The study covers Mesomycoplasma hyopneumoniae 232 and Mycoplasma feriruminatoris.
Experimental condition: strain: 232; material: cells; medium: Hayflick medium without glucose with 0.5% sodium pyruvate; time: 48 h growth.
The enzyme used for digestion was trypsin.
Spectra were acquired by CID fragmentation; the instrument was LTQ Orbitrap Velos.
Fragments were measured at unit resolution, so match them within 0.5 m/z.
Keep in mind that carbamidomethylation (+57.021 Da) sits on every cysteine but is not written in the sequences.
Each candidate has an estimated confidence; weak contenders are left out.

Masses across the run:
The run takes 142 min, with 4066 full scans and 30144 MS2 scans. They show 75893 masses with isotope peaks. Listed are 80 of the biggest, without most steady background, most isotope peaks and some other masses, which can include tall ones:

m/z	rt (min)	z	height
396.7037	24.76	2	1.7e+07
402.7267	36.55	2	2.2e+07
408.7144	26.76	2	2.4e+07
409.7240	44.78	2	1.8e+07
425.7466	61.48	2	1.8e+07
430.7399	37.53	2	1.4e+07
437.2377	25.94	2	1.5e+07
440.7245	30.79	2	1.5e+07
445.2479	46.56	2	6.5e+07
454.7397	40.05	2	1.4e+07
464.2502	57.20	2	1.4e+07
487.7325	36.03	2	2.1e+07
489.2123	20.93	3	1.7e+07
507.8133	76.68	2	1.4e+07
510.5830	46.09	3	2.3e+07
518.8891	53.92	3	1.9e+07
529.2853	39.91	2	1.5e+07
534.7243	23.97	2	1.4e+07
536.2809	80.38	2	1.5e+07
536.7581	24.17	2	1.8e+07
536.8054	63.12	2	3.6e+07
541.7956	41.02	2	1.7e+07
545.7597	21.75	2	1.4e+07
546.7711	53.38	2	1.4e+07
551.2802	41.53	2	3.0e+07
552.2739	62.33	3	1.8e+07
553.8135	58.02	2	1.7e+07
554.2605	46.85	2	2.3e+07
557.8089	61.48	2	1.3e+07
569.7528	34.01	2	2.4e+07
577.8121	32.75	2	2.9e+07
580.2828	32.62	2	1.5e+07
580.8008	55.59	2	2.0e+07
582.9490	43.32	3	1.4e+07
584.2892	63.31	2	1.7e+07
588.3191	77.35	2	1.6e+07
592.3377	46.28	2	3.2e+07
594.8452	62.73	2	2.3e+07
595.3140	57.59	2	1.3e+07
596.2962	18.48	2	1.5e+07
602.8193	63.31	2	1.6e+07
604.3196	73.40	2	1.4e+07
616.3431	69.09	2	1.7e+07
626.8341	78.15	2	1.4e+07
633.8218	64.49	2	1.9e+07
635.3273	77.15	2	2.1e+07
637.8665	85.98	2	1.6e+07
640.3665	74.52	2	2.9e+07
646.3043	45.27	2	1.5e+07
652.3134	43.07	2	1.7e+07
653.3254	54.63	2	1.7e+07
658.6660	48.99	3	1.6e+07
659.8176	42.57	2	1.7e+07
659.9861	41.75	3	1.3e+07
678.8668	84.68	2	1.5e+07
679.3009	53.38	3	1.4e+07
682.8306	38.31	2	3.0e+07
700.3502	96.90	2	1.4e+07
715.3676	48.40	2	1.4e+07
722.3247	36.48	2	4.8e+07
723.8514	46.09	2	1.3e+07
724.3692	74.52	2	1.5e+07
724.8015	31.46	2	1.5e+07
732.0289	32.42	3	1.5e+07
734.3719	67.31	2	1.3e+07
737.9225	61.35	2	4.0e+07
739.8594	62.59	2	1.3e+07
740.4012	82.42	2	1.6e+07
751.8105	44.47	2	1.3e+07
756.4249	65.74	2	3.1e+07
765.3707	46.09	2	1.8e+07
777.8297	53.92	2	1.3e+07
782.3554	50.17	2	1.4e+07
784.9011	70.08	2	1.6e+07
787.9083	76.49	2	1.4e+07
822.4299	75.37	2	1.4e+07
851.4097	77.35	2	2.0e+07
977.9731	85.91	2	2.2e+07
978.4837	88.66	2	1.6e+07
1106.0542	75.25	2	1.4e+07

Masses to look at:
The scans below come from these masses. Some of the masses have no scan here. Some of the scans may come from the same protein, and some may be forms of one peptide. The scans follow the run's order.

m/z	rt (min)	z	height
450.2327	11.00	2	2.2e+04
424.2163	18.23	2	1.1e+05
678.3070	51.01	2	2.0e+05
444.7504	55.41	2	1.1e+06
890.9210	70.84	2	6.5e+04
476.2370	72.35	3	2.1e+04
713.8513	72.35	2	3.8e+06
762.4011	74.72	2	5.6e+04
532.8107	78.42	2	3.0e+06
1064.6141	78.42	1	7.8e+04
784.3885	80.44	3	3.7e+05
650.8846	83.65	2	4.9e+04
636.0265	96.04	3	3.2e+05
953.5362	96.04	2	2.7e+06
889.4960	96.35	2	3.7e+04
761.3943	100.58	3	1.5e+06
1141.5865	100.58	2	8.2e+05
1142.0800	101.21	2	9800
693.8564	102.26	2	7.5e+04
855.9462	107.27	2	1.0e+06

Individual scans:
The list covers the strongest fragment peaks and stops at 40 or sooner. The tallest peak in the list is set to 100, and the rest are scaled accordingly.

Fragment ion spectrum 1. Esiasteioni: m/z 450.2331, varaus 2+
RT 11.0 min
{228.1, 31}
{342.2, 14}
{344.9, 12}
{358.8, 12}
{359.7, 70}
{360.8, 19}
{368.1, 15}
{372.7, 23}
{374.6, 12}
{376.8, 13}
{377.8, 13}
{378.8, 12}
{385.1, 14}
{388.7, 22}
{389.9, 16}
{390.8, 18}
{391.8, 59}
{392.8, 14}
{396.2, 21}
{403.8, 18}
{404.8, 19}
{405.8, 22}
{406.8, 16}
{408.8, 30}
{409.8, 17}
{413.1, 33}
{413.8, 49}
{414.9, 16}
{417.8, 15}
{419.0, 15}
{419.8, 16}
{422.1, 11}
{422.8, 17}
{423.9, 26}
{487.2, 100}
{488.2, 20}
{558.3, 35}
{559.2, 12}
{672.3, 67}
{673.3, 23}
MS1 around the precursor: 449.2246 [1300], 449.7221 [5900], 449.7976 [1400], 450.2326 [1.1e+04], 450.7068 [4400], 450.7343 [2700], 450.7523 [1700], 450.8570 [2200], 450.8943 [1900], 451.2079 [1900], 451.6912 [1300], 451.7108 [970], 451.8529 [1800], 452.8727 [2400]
Candidate: LNNAPENK (prob. 0.98)
Source protein: Protein p97 cilium adhesin (P97, Q601L9, Mesomycoplasma hyopneumoniae)
Peak identities: 228.1 (b2), 342.2 (b3), 396.2 (b4-NH3), 413.1 (b4), 487.2 (y4), 488.2 (y4 isotope), 558.3 (y5), 559.2 (y5 isotope), 672.3 (y6), 673.3 (y6 isotope)

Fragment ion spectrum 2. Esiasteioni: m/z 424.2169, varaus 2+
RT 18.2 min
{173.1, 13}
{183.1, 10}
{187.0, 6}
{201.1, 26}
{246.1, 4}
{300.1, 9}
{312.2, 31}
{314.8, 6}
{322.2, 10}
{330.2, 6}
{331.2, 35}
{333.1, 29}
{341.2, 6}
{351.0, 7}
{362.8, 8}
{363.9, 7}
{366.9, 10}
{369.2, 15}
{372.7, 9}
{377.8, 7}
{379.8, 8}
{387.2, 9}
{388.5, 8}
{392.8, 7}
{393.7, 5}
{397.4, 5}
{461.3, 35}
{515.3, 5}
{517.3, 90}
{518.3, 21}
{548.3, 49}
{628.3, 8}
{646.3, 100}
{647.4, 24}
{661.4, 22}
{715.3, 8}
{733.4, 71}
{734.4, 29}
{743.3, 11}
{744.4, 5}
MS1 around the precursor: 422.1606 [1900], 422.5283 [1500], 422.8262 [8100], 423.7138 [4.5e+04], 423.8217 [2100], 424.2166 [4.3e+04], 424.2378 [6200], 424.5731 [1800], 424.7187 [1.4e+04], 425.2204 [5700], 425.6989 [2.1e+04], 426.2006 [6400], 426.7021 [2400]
Candidate: ADLSQSAR (prob. 0.95)
Source protein: Protein p97 cilium adhesin (P97, Q601L9, Mesomycoplasma hyopneumoniae)
Peak identities: 187.0 (b2), 246.1 (y2), 300.1 (b3), 322.2 (y6-H2O++), 331.2 (y6++), 333.1 (y3), 369.2 (b4-H2O), 387.2 (b4), 461.3 (y4), 515.3 (b5), 548.3 (y5), 661.4 (y6)

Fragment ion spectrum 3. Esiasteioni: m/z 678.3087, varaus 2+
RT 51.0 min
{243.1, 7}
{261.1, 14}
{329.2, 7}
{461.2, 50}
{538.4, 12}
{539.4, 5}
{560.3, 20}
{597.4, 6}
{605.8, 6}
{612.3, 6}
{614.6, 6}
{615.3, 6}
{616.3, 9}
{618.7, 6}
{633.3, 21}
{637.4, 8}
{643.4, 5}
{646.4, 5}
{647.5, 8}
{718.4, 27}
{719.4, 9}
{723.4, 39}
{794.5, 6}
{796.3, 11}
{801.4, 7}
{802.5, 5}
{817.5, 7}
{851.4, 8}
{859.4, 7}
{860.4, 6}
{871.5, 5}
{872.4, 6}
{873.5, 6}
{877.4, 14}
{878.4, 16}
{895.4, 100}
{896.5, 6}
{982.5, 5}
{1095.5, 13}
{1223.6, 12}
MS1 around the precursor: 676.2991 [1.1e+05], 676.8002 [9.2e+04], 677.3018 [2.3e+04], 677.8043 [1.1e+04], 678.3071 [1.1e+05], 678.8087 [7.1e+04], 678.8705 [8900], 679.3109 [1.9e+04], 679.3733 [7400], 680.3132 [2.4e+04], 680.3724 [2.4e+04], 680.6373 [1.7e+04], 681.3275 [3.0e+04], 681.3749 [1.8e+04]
Candidate: DSSTNQYVSIQN (prob. 0.99)
Source protein: Protein p97 cilium adhesin (P97, Q601L9, Mesomycoplasma hyopneumoniae)
Peak identities: 243.1 (y2-H2O), 261.1 (y2), 461.2 (y4), 560.3 (y5), 615.3 (b6-H2O), 616.3 (b6-NH3), 633.3 (b6), 723.4 (y6), 796.3 (b7), 851.4 (y7), 877.4 (b8-H2O), 878.4 (b8-NH3), 895.4 (b8), 896.5 (b8 isotope), 982.5 (b9), 1095.5 (b10), 1223.6 (b11)

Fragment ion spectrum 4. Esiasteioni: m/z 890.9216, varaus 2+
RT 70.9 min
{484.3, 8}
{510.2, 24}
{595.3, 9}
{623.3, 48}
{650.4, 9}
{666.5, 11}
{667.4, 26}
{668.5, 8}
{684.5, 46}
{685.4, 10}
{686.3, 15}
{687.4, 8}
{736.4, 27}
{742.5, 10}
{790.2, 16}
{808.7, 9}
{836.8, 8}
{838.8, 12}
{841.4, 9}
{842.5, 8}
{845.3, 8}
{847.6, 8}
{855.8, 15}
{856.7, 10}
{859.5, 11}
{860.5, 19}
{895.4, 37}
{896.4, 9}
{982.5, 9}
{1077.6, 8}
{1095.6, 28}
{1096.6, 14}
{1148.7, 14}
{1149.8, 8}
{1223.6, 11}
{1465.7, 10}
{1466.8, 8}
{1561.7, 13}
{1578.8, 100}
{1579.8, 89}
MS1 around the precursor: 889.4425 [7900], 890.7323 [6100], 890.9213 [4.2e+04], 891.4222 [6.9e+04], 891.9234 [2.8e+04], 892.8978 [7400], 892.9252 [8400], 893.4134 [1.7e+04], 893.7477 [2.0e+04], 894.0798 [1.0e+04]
Compared with scan 3, this peptide measures about 425.23 Da heavier. Shared peaks include scan 3's b8, b9, b10 and b11. Shifted by that mass: that scan's y2 to 686.3 (y6 here), y6 to 1148.7 (y10 here).
Candidate: DSSTNQYVSIQNQIPS (prob. 0.85); else anything else (prob. 0.15)
Source protein: Protein p97 cilium adhesin (P97, Q601L9, Mesomycoplasma hyopneumoniae)
Peak identities: 686.3 (y6), 687.4 (y6 isotope), 895.4 (b8), 896.4 (b8 isotope), 982.5 (b9), 1095.6 (b10), 1096.6 (b10 isotope), 1148.7 (y10), 1149.8 (y10 isotope), 1223.6 (b11), 1465.7 (b13), 1466.8 (b13 isotope), 1561.7 (b14-NH3 or y14-NH3), 1578.8 (y14), 1579.8 (y14 isotope)

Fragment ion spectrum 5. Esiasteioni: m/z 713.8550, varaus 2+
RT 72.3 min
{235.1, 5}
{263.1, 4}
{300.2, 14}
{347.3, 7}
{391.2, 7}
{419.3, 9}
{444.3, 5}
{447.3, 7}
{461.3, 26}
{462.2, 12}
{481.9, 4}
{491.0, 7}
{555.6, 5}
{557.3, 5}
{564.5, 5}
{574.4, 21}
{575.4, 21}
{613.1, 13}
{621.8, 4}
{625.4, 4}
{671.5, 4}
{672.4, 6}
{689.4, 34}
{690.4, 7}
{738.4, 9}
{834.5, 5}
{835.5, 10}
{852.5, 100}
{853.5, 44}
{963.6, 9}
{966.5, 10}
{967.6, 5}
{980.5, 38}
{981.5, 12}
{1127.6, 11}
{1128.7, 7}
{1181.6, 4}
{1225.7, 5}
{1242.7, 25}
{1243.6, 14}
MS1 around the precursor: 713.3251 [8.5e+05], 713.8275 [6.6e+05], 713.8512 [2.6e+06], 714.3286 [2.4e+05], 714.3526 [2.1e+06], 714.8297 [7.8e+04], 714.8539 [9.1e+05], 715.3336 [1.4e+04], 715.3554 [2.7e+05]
Candidate: AIDFQYDLNTAR (prob. 0.99)
Source protein: Protein p97 cilium adhesin (P97, Q601L9, Mesomycoplasma hyopneumoniae)
Peak identities: 300.2 (b3), 347.3 (y3), 419.3 (a4), 444.3 (y4-NH3), 447.3 (b4), 461.3 (y4), 481.9 (y8-H2O++), 491.0 (y8++), 564.5 (y9++), 574.4 (y5), 575.4 (b5), 613.1 (y10-H2O++), 621.8 (y10++), 671.5 (y6-H2O), 672.4 (y6-NH3), 689.4 (y6), 690.4 (y6 isotope), 738.4 (b6), 834.5 (y7-H2O), 835.5 (b7-H2O or y7-NH3), 852.5 (y7), 963.6 (y8-NH3), 966.5 (b8), 967.6 (b8 isotope), 980.5 (y8), 981.5 (y8 isotope), 1127.6 (y9), 1128.7 (y9 isotope), 1181.6 (b10), 1225.7 (y10-NH3), 1242.7 (y10), 1243.6 (y10 isotope)

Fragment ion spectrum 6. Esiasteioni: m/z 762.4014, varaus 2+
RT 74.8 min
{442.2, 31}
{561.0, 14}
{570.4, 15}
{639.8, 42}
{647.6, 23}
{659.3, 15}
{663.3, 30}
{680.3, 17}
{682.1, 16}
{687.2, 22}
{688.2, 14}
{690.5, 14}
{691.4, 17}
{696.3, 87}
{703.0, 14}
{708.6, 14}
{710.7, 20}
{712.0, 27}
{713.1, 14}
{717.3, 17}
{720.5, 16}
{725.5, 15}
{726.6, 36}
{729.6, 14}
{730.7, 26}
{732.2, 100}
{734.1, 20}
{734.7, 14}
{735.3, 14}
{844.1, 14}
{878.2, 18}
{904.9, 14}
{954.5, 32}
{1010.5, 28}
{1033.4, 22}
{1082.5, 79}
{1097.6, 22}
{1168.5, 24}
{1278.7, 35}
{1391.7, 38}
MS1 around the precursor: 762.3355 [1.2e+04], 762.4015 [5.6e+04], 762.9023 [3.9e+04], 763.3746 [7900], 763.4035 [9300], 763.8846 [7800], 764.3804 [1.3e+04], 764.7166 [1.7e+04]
Candidate: EILASPDEVQPVIN (prob. 0.99)
Source protein: Protein p97 cilium adhesin (P97, Q601L9, Mesomycoplasma hyopneumoniae)
Peak identities: 442.2 (y4), 570.4 (y5), 954.5 (b9), 1010.5 (y9), 1082.5 (b10), 1097.6 (y10), 1168.5 (y11), 1278.7 (b12), 1391.7 (b13)

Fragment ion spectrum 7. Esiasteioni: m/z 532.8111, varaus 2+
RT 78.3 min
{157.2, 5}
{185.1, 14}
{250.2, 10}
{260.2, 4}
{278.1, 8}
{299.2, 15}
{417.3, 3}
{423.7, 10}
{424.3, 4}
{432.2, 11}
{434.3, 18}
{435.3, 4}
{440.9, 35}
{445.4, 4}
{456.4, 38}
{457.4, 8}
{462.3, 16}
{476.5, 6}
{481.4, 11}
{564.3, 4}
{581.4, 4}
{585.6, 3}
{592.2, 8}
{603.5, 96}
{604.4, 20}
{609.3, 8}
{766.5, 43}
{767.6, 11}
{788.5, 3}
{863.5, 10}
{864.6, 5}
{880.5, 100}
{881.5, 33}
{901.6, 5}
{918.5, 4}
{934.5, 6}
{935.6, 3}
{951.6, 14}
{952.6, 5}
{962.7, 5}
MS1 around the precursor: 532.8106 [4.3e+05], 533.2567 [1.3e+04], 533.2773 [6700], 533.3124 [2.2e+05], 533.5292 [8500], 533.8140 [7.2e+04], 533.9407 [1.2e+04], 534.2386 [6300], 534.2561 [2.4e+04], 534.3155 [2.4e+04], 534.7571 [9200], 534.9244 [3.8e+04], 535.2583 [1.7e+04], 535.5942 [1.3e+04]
Candidate: LANYFPVLK (prob. 0.99)
Source protein: Protein p97 cilium adhesin (P97, Q601L9, Mesomycoplasma hyopneumoniae)
Peak identities: 157.2 (a2), 185.1 (b2), 260.2 (y2), 299.2 (b3), 434.3 (a4), 440.9 (y7++), 445.4 (b4-NH3), 456.4 (y4), 457.4 (y4 isotope), 462.3 (b4), 476.5 (y8++), 581.4 (a5), 592.2 (b5-NH3), 603.5 (y5), 604.4 (y5 isotope), 609.3 (b5), 766.5 (y6), 767.6 (y6 isotope), 788.5 (b7-NH3), 863.5 (y7-NH3), 864.6 (y7-NH3 isotope), 880.5 (y7), 881.5 (y7 isotope), 901.6 (b8-NH3), 918.5 (b8), 934.5 (y8-NH3), 935.6 (y8-NH3 isotope), 951.6 (y8), 952.6 (y8 isotope)

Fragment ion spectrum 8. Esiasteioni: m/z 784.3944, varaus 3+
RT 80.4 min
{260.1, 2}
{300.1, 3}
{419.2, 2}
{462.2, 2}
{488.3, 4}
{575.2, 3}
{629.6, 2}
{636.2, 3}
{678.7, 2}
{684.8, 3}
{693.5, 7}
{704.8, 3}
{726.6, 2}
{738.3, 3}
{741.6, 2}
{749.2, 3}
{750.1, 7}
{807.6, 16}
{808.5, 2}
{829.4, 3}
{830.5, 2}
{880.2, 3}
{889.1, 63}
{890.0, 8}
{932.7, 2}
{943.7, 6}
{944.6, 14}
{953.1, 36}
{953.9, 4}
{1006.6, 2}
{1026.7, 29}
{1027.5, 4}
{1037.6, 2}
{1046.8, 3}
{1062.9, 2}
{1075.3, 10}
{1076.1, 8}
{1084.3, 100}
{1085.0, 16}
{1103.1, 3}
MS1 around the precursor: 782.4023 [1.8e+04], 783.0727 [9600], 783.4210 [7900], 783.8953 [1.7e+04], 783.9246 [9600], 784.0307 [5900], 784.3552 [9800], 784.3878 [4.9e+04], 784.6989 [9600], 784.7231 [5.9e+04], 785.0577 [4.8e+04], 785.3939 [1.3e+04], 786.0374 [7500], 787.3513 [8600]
Compared with scan 5, this peptide measures about 924.47 Da heavier. Recurring here: that scan's b3, b5 and b6. Moved by the same mass, divided by the ion's charge: scan 5's y8++ to 953.1 (y16++ here), y9++ to 1026.7 (y17++ here), y10++ to 1084.3 (y18++ here).
Candidate: AIDFQYDLNTARNPEDLDIK (prob. 0.90)
Source protein: Protein p97 cilium adhesin (P97, Q601L9, Mesomycoplasma hyopneumoniae)
Peak identities: 260.1 (y2), 300.1 (b3), 488.3 (y4), 575.2 (b5), 636.2 (y11++), 693.5 (y12++), 704.8 (b12++), 738.3 (b6), 750.1 (y13++), 807.6 (y14++), 829.4 (y7), 830.5 (y7 isotope), 889.1 (y15++), 953.1 (y16++), 1026.7 (y17++), 1075.3 (y18-H2O++ or y18-NH3++), 1084.3 (y18++), 1103.1 (b19++)

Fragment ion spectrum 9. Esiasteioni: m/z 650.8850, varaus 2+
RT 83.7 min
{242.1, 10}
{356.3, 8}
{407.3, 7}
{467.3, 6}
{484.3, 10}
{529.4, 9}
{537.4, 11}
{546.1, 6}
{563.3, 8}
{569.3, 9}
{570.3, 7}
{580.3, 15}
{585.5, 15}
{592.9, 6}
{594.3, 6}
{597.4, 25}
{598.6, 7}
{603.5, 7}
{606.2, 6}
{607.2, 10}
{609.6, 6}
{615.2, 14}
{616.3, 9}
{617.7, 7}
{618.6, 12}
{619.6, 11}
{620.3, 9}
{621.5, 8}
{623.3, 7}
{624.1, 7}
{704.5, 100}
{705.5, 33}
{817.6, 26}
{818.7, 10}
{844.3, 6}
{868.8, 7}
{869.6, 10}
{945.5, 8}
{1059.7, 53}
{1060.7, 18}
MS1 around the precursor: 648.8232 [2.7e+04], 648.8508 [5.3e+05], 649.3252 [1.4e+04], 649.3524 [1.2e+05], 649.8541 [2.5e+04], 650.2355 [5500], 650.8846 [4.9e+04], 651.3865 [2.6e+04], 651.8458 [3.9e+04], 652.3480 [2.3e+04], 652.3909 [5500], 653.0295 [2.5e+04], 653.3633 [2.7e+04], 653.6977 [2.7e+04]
Candidate: IQNQIPSLFLK (prob. 0.99)
Source protein: Protein p97 cilium adhesin (P97, Q601L9, Mesomycoplasma hyopneumoniae)
Peak identities: 242.1 (b2), 356.3 (b3), 407.3 (y3), 467.3 (b4-NH3), 484.3 (b4), 580.3 (b5-NH3), 585.5 (y10-H2O++), 594.3 (y10++), 597.4 (b5), 598.6 (b5 isotope), 704.5 (y6), 705.5 (y6 isotope), 817.6 (y7), 818.7 (y7 isotope), 945.5 (y8), 1059.7 (y9), 1060.7 (y9 isotope)

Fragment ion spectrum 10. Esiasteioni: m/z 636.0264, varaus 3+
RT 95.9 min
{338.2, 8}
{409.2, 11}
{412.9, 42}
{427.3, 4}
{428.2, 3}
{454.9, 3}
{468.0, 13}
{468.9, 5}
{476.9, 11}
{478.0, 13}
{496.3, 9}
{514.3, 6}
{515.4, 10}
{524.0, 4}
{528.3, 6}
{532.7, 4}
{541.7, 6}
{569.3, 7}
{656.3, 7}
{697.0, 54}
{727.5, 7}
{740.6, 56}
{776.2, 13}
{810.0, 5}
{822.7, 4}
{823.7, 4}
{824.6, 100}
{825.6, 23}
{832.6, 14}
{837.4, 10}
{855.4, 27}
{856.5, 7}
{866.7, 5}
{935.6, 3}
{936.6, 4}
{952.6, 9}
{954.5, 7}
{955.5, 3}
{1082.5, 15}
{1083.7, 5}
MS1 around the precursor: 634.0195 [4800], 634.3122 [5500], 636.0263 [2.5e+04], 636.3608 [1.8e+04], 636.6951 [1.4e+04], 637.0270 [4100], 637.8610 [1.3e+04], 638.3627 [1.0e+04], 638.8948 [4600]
Compared with scan 6, the neutral mass is about 382.27 Da heavier. Recurring here: that scan's b9 and b10. Shifted by that mass: scan 6's y4 to 824.6 (y7 here), y5 to 952.6 (y8 here).
Candidate: EILASPDEVQPVINILR (prob. 0.99)
Source protein: Protein p97 cilium adhesin (P97, Q601L9, Mesomycoplasma hyopneumoniae)
Peak identities: 338.2 (b3-H2O), 409.2 (b4-H2O), 412.9 (y7++), 427.3 (b4), 476.9 (y8++), 478.0 (b9++), 496.3 (b5-H2O), 514.3 (b5), 515.4 (y4), 541.7 (b10++), 697.0 (y12++), 727.5 (y6), 740.6 (y13++), 776.2 (y14++), 810.0 (b15++), 824.6 (y7), 825.6 (y7 isotope), 832.6 (y15++), 837.4 (b8-H2O), 855.4 (b8), 856.5 (b8 isotope), 866.7 (b16++), 935.6 (y8-NH3), 936.6 (b9-H2O), 952.6 (y8), 954.5 (b9), 955.5 (b9 isotope), 1082.5 (b10), 1083.7 (b10 isotope)

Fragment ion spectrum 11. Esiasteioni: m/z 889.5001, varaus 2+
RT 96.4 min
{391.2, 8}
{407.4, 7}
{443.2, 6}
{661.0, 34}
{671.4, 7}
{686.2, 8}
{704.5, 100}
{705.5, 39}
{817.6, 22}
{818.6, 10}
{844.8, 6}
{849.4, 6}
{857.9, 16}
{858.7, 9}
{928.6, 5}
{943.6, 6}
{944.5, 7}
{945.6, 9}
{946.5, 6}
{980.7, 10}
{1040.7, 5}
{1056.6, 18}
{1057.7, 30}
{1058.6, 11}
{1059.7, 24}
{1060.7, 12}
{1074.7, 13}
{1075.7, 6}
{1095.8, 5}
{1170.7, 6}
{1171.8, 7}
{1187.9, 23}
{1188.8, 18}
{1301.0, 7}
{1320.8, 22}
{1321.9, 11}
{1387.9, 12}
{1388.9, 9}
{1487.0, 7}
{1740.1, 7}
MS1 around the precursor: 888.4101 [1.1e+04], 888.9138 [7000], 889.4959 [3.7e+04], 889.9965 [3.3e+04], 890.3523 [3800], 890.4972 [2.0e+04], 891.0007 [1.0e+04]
Relative to scan 9, the neutral mass is about 477.23 Da heavier. The peaks in common include scan 9's y3, y6, y7, y8 and y9. Shifted by that mass: scan 9's b5 to 1074.7 (b9 here).
Candidate: QYVSIQNQIPSLFLK (prob. 0.99)
Source protein: Protein p97 cilium adhesin (P97, Q601L9, Mesomycoplasma hyopneumoniae)
Peak identities: 391.2 (b3), 407.4 (y3), 704.5 (y6), 705.5 (y6 isotope), 817.6 (y7), 818.6 (y7 isotope), 928.6 (y8-NH3), 943.6 (b8-H2O), 944.5 (b8-NH3), 945.6 (y8), 946.5 (y8 isotope), 1056.6 (b9-H2O), 1057.7 (b9-NH3), 1058.6 (b9-NH3 isotope), 1059.7 (y9), 1060.7 (y9 isotope), 1074.7 (b9), 1075.7 (b9 isotope), 1170.7 (y10-NH3), 1171.8 (b10), 1187.9 (y10), 1188.8 (y10 isotope), 1301.0 (y11), 1387.9 (y12), 1388.9 (y12 isotope), 1487.0 (y13)

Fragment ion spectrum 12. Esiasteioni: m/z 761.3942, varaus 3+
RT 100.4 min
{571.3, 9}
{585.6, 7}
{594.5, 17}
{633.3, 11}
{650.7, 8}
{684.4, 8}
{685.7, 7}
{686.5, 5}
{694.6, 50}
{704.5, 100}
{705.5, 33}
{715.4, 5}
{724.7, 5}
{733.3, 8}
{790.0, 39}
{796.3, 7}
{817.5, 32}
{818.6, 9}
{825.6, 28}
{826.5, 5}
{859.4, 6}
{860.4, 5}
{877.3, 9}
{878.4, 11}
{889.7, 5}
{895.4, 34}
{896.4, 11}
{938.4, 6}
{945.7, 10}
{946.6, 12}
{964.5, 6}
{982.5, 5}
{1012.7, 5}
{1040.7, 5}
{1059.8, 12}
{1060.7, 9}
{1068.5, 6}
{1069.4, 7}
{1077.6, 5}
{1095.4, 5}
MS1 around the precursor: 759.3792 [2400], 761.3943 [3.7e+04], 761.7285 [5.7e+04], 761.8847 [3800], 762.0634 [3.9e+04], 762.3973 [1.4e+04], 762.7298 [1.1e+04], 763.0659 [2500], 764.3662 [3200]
Against scan 4, the neutral mass is about 501.33 Da heavier. Shared peaks include scan 4's b8, b9 and b10.
Candidate: DSSTNQYVSIQNQIPSLFLK (prob. 0.99)
Source protein: Protein p97 cilium adhesin (P97, Q601L9, Mesomycoplasma hyopneumoniae)
Peak identities: 594.5 (y10++), 633.3 (b6), 694.6 (y12++), 704.5 (y6), 705.5 (y6 isotope), 733.3 (b13++), 790.0 (b14++), 796.3 (b7), 817.5 (y7), 818.6 (y7 isotope), 825.6 (y14++), 878.4 (b8-NH3), 889.7 (y15++), 895.4 (b8), 896.4 (b8 isotope), 945.7 (y8), 946.6 (y16++), 964.5 (b9-H2O), 982.5 (b9), 1040.7 (y18++), 1059.8 (y9 or b19-H2O++), 1068.5 (b19++), 1077.6 (b10-H2O), 1095.4 (b10)

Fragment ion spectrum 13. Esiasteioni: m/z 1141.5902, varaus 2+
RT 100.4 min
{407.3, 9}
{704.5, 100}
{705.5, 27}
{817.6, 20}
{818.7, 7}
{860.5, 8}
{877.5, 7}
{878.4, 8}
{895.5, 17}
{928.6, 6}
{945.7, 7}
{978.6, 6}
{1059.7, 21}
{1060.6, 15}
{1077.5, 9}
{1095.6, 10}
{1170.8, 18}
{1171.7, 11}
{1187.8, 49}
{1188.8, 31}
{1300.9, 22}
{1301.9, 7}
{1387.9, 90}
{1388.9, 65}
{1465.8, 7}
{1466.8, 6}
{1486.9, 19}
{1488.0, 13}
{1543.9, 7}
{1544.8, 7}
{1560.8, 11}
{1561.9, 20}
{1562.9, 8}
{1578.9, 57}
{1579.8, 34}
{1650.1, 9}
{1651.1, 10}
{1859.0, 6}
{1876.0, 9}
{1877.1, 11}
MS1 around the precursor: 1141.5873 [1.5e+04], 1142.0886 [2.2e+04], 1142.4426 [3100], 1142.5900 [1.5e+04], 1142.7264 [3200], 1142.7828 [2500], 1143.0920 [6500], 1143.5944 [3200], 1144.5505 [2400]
The same neutral mass as scan 12, at another charge and at about the same time. Recurring here: that scan's b8, b10, y6, y7 and y8.
Candidate: DSSTNQYVSIQNQIPSLFLK (prob. 0.99)
Source protein: Protein p97 cilium adhesin (P97, Q601L9, Mesomycoplasma hyopneumoniae)
Peak identities: 407.3 (y3), 704.5 (y6), 705.5 (y6 isotope), 817.6 (y7), 818.7 (y7 isotope), 877.5 (b8-H2O), 878.4 (b8-NH3), 895.5 (b8), 928.6 (y8-NH3), 945.7 (y8), 1059.7 (y9), 1060.6 (y9 isotope), 1077.5 (b10-H2O), 1095.6 (b10), 1170.8 (y10-NH3), 1171.7 (y10-NH3 isotope), 1187.8 (y10), 1188.8 (y10 isotope), 1300.9 (y11), 1301.9 (y11 isotope), 1387.9 (y12), 1388.9 (y12 isotope), 1465.8 (b13), 1466.8 (b13 isotope), 1486.9 (y13), 1488.0 (y13 isotope), 1560.8 (b14-H2O), 1561.9 (b14-NH3), 1562.9 (b14-NH3 isotope), 1578.9 (b14), 1579.8 (b14 isotope), 1650.1 (y14), 1651.1 (y14 isotope), 1859.0 (b17-NH3), 1876.0 (b17), 1877.1 (b17 isotope)

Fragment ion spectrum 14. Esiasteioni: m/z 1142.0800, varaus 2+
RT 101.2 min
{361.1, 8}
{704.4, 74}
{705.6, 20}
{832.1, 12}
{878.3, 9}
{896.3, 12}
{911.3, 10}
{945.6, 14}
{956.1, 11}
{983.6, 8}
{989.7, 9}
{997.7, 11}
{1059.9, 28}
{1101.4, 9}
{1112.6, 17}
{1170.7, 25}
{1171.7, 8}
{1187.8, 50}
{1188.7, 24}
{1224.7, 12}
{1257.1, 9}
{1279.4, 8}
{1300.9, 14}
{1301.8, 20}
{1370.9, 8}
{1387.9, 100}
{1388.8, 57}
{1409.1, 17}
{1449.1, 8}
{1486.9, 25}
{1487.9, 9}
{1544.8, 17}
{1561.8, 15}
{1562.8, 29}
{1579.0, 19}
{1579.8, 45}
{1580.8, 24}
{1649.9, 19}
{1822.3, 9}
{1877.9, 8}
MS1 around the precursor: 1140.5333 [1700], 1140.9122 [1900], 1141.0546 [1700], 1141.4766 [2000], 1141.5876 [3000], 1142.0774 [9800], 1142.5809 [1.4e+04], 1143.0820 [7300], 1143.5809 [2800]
Compared with scan 13, the neutral mass is about 0.98 Da heavier. Shared peaks include scan 13's y6, y8, y9, y10, y11, y12, y13 and y14.
Candidate: DSSTN(+0.98)QYVSIQNQIPSLFLK (prob. 0.65); else DSSTNQ(+0.98)YVSIQNQIPSLFLK (prob. 0.25); else anything else (prob. 0.10)
Same sequence; the site is what is uncertain.
Source protein: Protein p97 cilium adhesin (P97, Q601L9, Mesomycoplasma hyopneumoniae)
Peak identities, assuming the first: 704.4 (y6), 705.6 (y6 isotope), 878.3 (b8-H2O), 896.3 (b8), 945.6 (y8), 983.6 (b9), 997.7 (y17++), 1059.9 (y9), 1170.7 (y10-NH3), 1171.7 (y10-NH3 isotope), 1187.8 (y10), 1188.7 (y10 isotope), 1224.7 (b11), 1300.9 (y11), 1370.9 (y12-NH3), 1387.9 (y12), 1388.8 (y12 isotope), 1486.9 (y13), 1487.9 (y13 isotope), 1561.8 (b14-H2O), 1562.8 (b14-NH3), 1579.8 (b14), 1580.8 (b14 isotope), 1649.9 (y14)

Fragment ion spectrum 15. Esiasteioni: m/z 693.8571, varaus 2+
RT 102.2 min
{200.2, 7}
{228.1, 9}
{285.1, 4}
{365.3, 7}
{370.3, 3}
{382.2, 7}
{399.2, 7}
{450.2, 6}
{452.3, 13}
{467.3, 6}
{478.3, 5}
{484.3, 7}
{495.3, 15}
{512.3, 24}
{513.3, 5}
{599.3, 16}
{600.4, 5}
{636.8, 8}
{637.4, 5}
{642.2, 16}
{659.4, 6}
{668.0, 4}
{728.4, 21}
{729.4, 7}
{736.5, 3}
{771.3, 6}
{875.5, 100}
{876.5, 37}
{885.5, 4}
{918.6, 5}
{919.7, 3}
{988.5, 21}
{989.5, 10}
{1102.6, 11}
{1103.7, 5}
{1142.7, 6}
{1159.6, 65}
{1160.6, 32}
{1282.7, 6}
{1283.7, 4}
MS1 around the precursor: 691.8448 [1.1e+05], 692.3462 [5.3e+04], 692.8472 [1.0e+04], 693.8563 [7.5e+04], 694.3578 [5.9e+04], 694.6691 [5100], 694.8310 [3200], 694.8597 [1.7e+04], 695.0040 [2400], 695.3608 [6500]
Candidate: NLGNIFEFSFAK (prob. 0.99)
Source protein: Protein p97 cilium adhesin (P97, Q601L9, Mesomycoplasma hyopneumoniae)
Peak identities: 228.1 (b2), 285.1 (b3), 365.3 (y3), 382.2 (b4-NH3), 399.2 (b4), 452.3 (y4), 484.3 (a5), 495.3 (b5-NH3), 512.3 (b5), 513.3 (b5 isotope), 599.3 (y5), 600.4 (y5 isotope), 636.8 (y11++), 659.4 (b6), 728.4 (y6), 729.4 (y6 isotope), 771.3 (b7-NH3), 875.5 (y7), 876.5 (y7 isotope), 918.6 (b8-NH3), 919.7 (b8-NH3 isotope), 988.5 (y8), 989.5 (y8 isotope), 1102.6 (y9), 1103.7 (y9 isotope), 1142.7 (y10-NH3), 1159.6 (y10), 1160.6 (y10 isotope)

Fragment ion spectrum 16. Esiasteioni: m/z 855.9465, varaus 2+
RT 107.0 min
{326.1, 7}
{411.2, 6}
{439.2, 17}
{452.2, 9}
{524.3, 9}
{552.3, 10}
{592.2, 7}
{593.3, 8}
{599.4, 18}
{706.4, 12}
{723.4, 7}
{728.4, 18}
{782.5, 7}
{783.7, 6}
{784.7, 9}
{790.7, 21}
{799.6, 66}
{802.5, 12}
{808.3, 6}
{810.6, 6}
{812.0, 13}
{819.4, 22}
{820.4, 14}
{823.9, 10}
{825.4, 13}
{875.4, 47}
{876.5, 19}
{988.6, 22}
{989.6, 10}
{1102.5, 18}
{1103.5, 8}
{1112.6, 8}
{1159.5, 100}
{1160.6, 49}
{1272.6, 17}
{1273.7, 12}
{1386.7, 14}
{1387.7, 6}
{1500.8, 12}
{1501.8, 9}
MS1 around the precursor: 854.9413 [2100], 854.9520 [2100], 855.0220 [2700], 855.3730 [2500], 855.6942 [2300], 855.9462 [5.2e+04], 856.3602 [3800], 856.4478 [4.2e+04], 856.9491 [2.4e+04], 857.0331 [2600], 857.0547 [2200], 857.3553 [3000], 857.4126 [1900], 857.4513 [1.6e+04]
Compared with scan 15, the neutral mass is about 324.18 Da heavier. Shared peaks include scan 15's y4, y5, y6, y7, y8, y9 and y10. Shifted by that mass: that scan's b2 to 552.3 (b5 here), b4 to 723.4 (b7 here).
Candidate: LPNNLGNIFEFSFAK (prob. 0.99)
Source protein: Protein p97 cilium adhesin (P97, Q601L9, Mesomycoplasma hyopneumoniae)
Peak identities: 411.2 (a4), 439.2 (b4), 452.2 (y4), 524.3 (a5), 552.3 (b5), 592.2 (b6-NH3), 599.4 (y5), 706.4 (b7-NH3), 723.4 (b7), 728.4 (y6), 799.6 (y14++), 819.4 (b8-NH3), 820.4 (b8-NH3 isotope), 875.4 (y7), 876.5 (y7 isotope), 988.6 (y8), 989.6 (y8 isotope), 1102.5 (y9), 1103.5 (y9 isotope), 1112.6 (b10), 1159.5 (y10), 1160.6 (y10 isotope), 1272.6 (y11), 1273.7 (y11 isotope), 1386.7 (y12), 1387.7 (y12 isotope), 1500.8 (y13), 1501.8 (y13 isotope)

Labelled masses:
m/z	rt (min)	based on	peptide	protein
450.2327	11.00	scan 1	LNNAPENK	P97
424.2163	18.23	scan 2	ADLSQSAR	P97
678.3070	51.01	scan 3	DSSTNQYVSIQN	P97
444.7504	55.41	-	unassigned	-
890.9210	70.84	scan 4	DSSTNQYVSIQNQIPS	P97
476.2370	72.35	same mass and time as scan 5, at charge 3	AIDFQYDLNTAR	P97
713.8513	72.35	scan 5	AIDFQYDLNTAR	P97
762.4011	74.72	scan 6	EILASPDEVQPVIN	P97
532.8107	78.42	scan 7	LANYFPVLK	P97
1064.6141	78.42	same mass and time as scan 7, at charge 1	LANYFPVLK	P97
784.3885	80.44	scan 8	AIDFQYDLNTARNPEDLDIK	P97
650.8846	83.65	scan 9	IQNQIPSLFLK	P97
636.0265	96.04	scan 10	EILASPDEVQPVINILR	P97
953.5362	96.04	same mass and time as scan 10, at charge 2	EILASPDEVQPVINILR	P97
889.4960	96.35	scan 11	QYVSIQNQIPSLFLK	P97
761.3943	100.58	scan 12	DSSTNQYVSIQNQIPSLFLK	P97
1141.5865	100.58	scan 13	DSSTNQYVSIQNQIPSLFLK	P97
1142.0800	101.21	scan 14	DSSTN(+0.98)QYVSIQNQIPSLFLK (site uncertain)	P97
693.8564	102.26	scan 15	NLGNIFEFSFAK	P97
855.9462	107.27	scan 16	LPNNLGNIFEFSFAK	P97

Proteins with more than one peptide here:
- Scans 1, 2, 3, 4, 5, 6, 7, 8, 9, 10, 11, 12, 13, 14, 15 and 16: 14 peptides of Protein p97 cilium adhesin (P97, Q601L9, Mesomycoplasma hyopneumoniae). These scans cover residues 210-238 and 244-311 of its 1108 residues.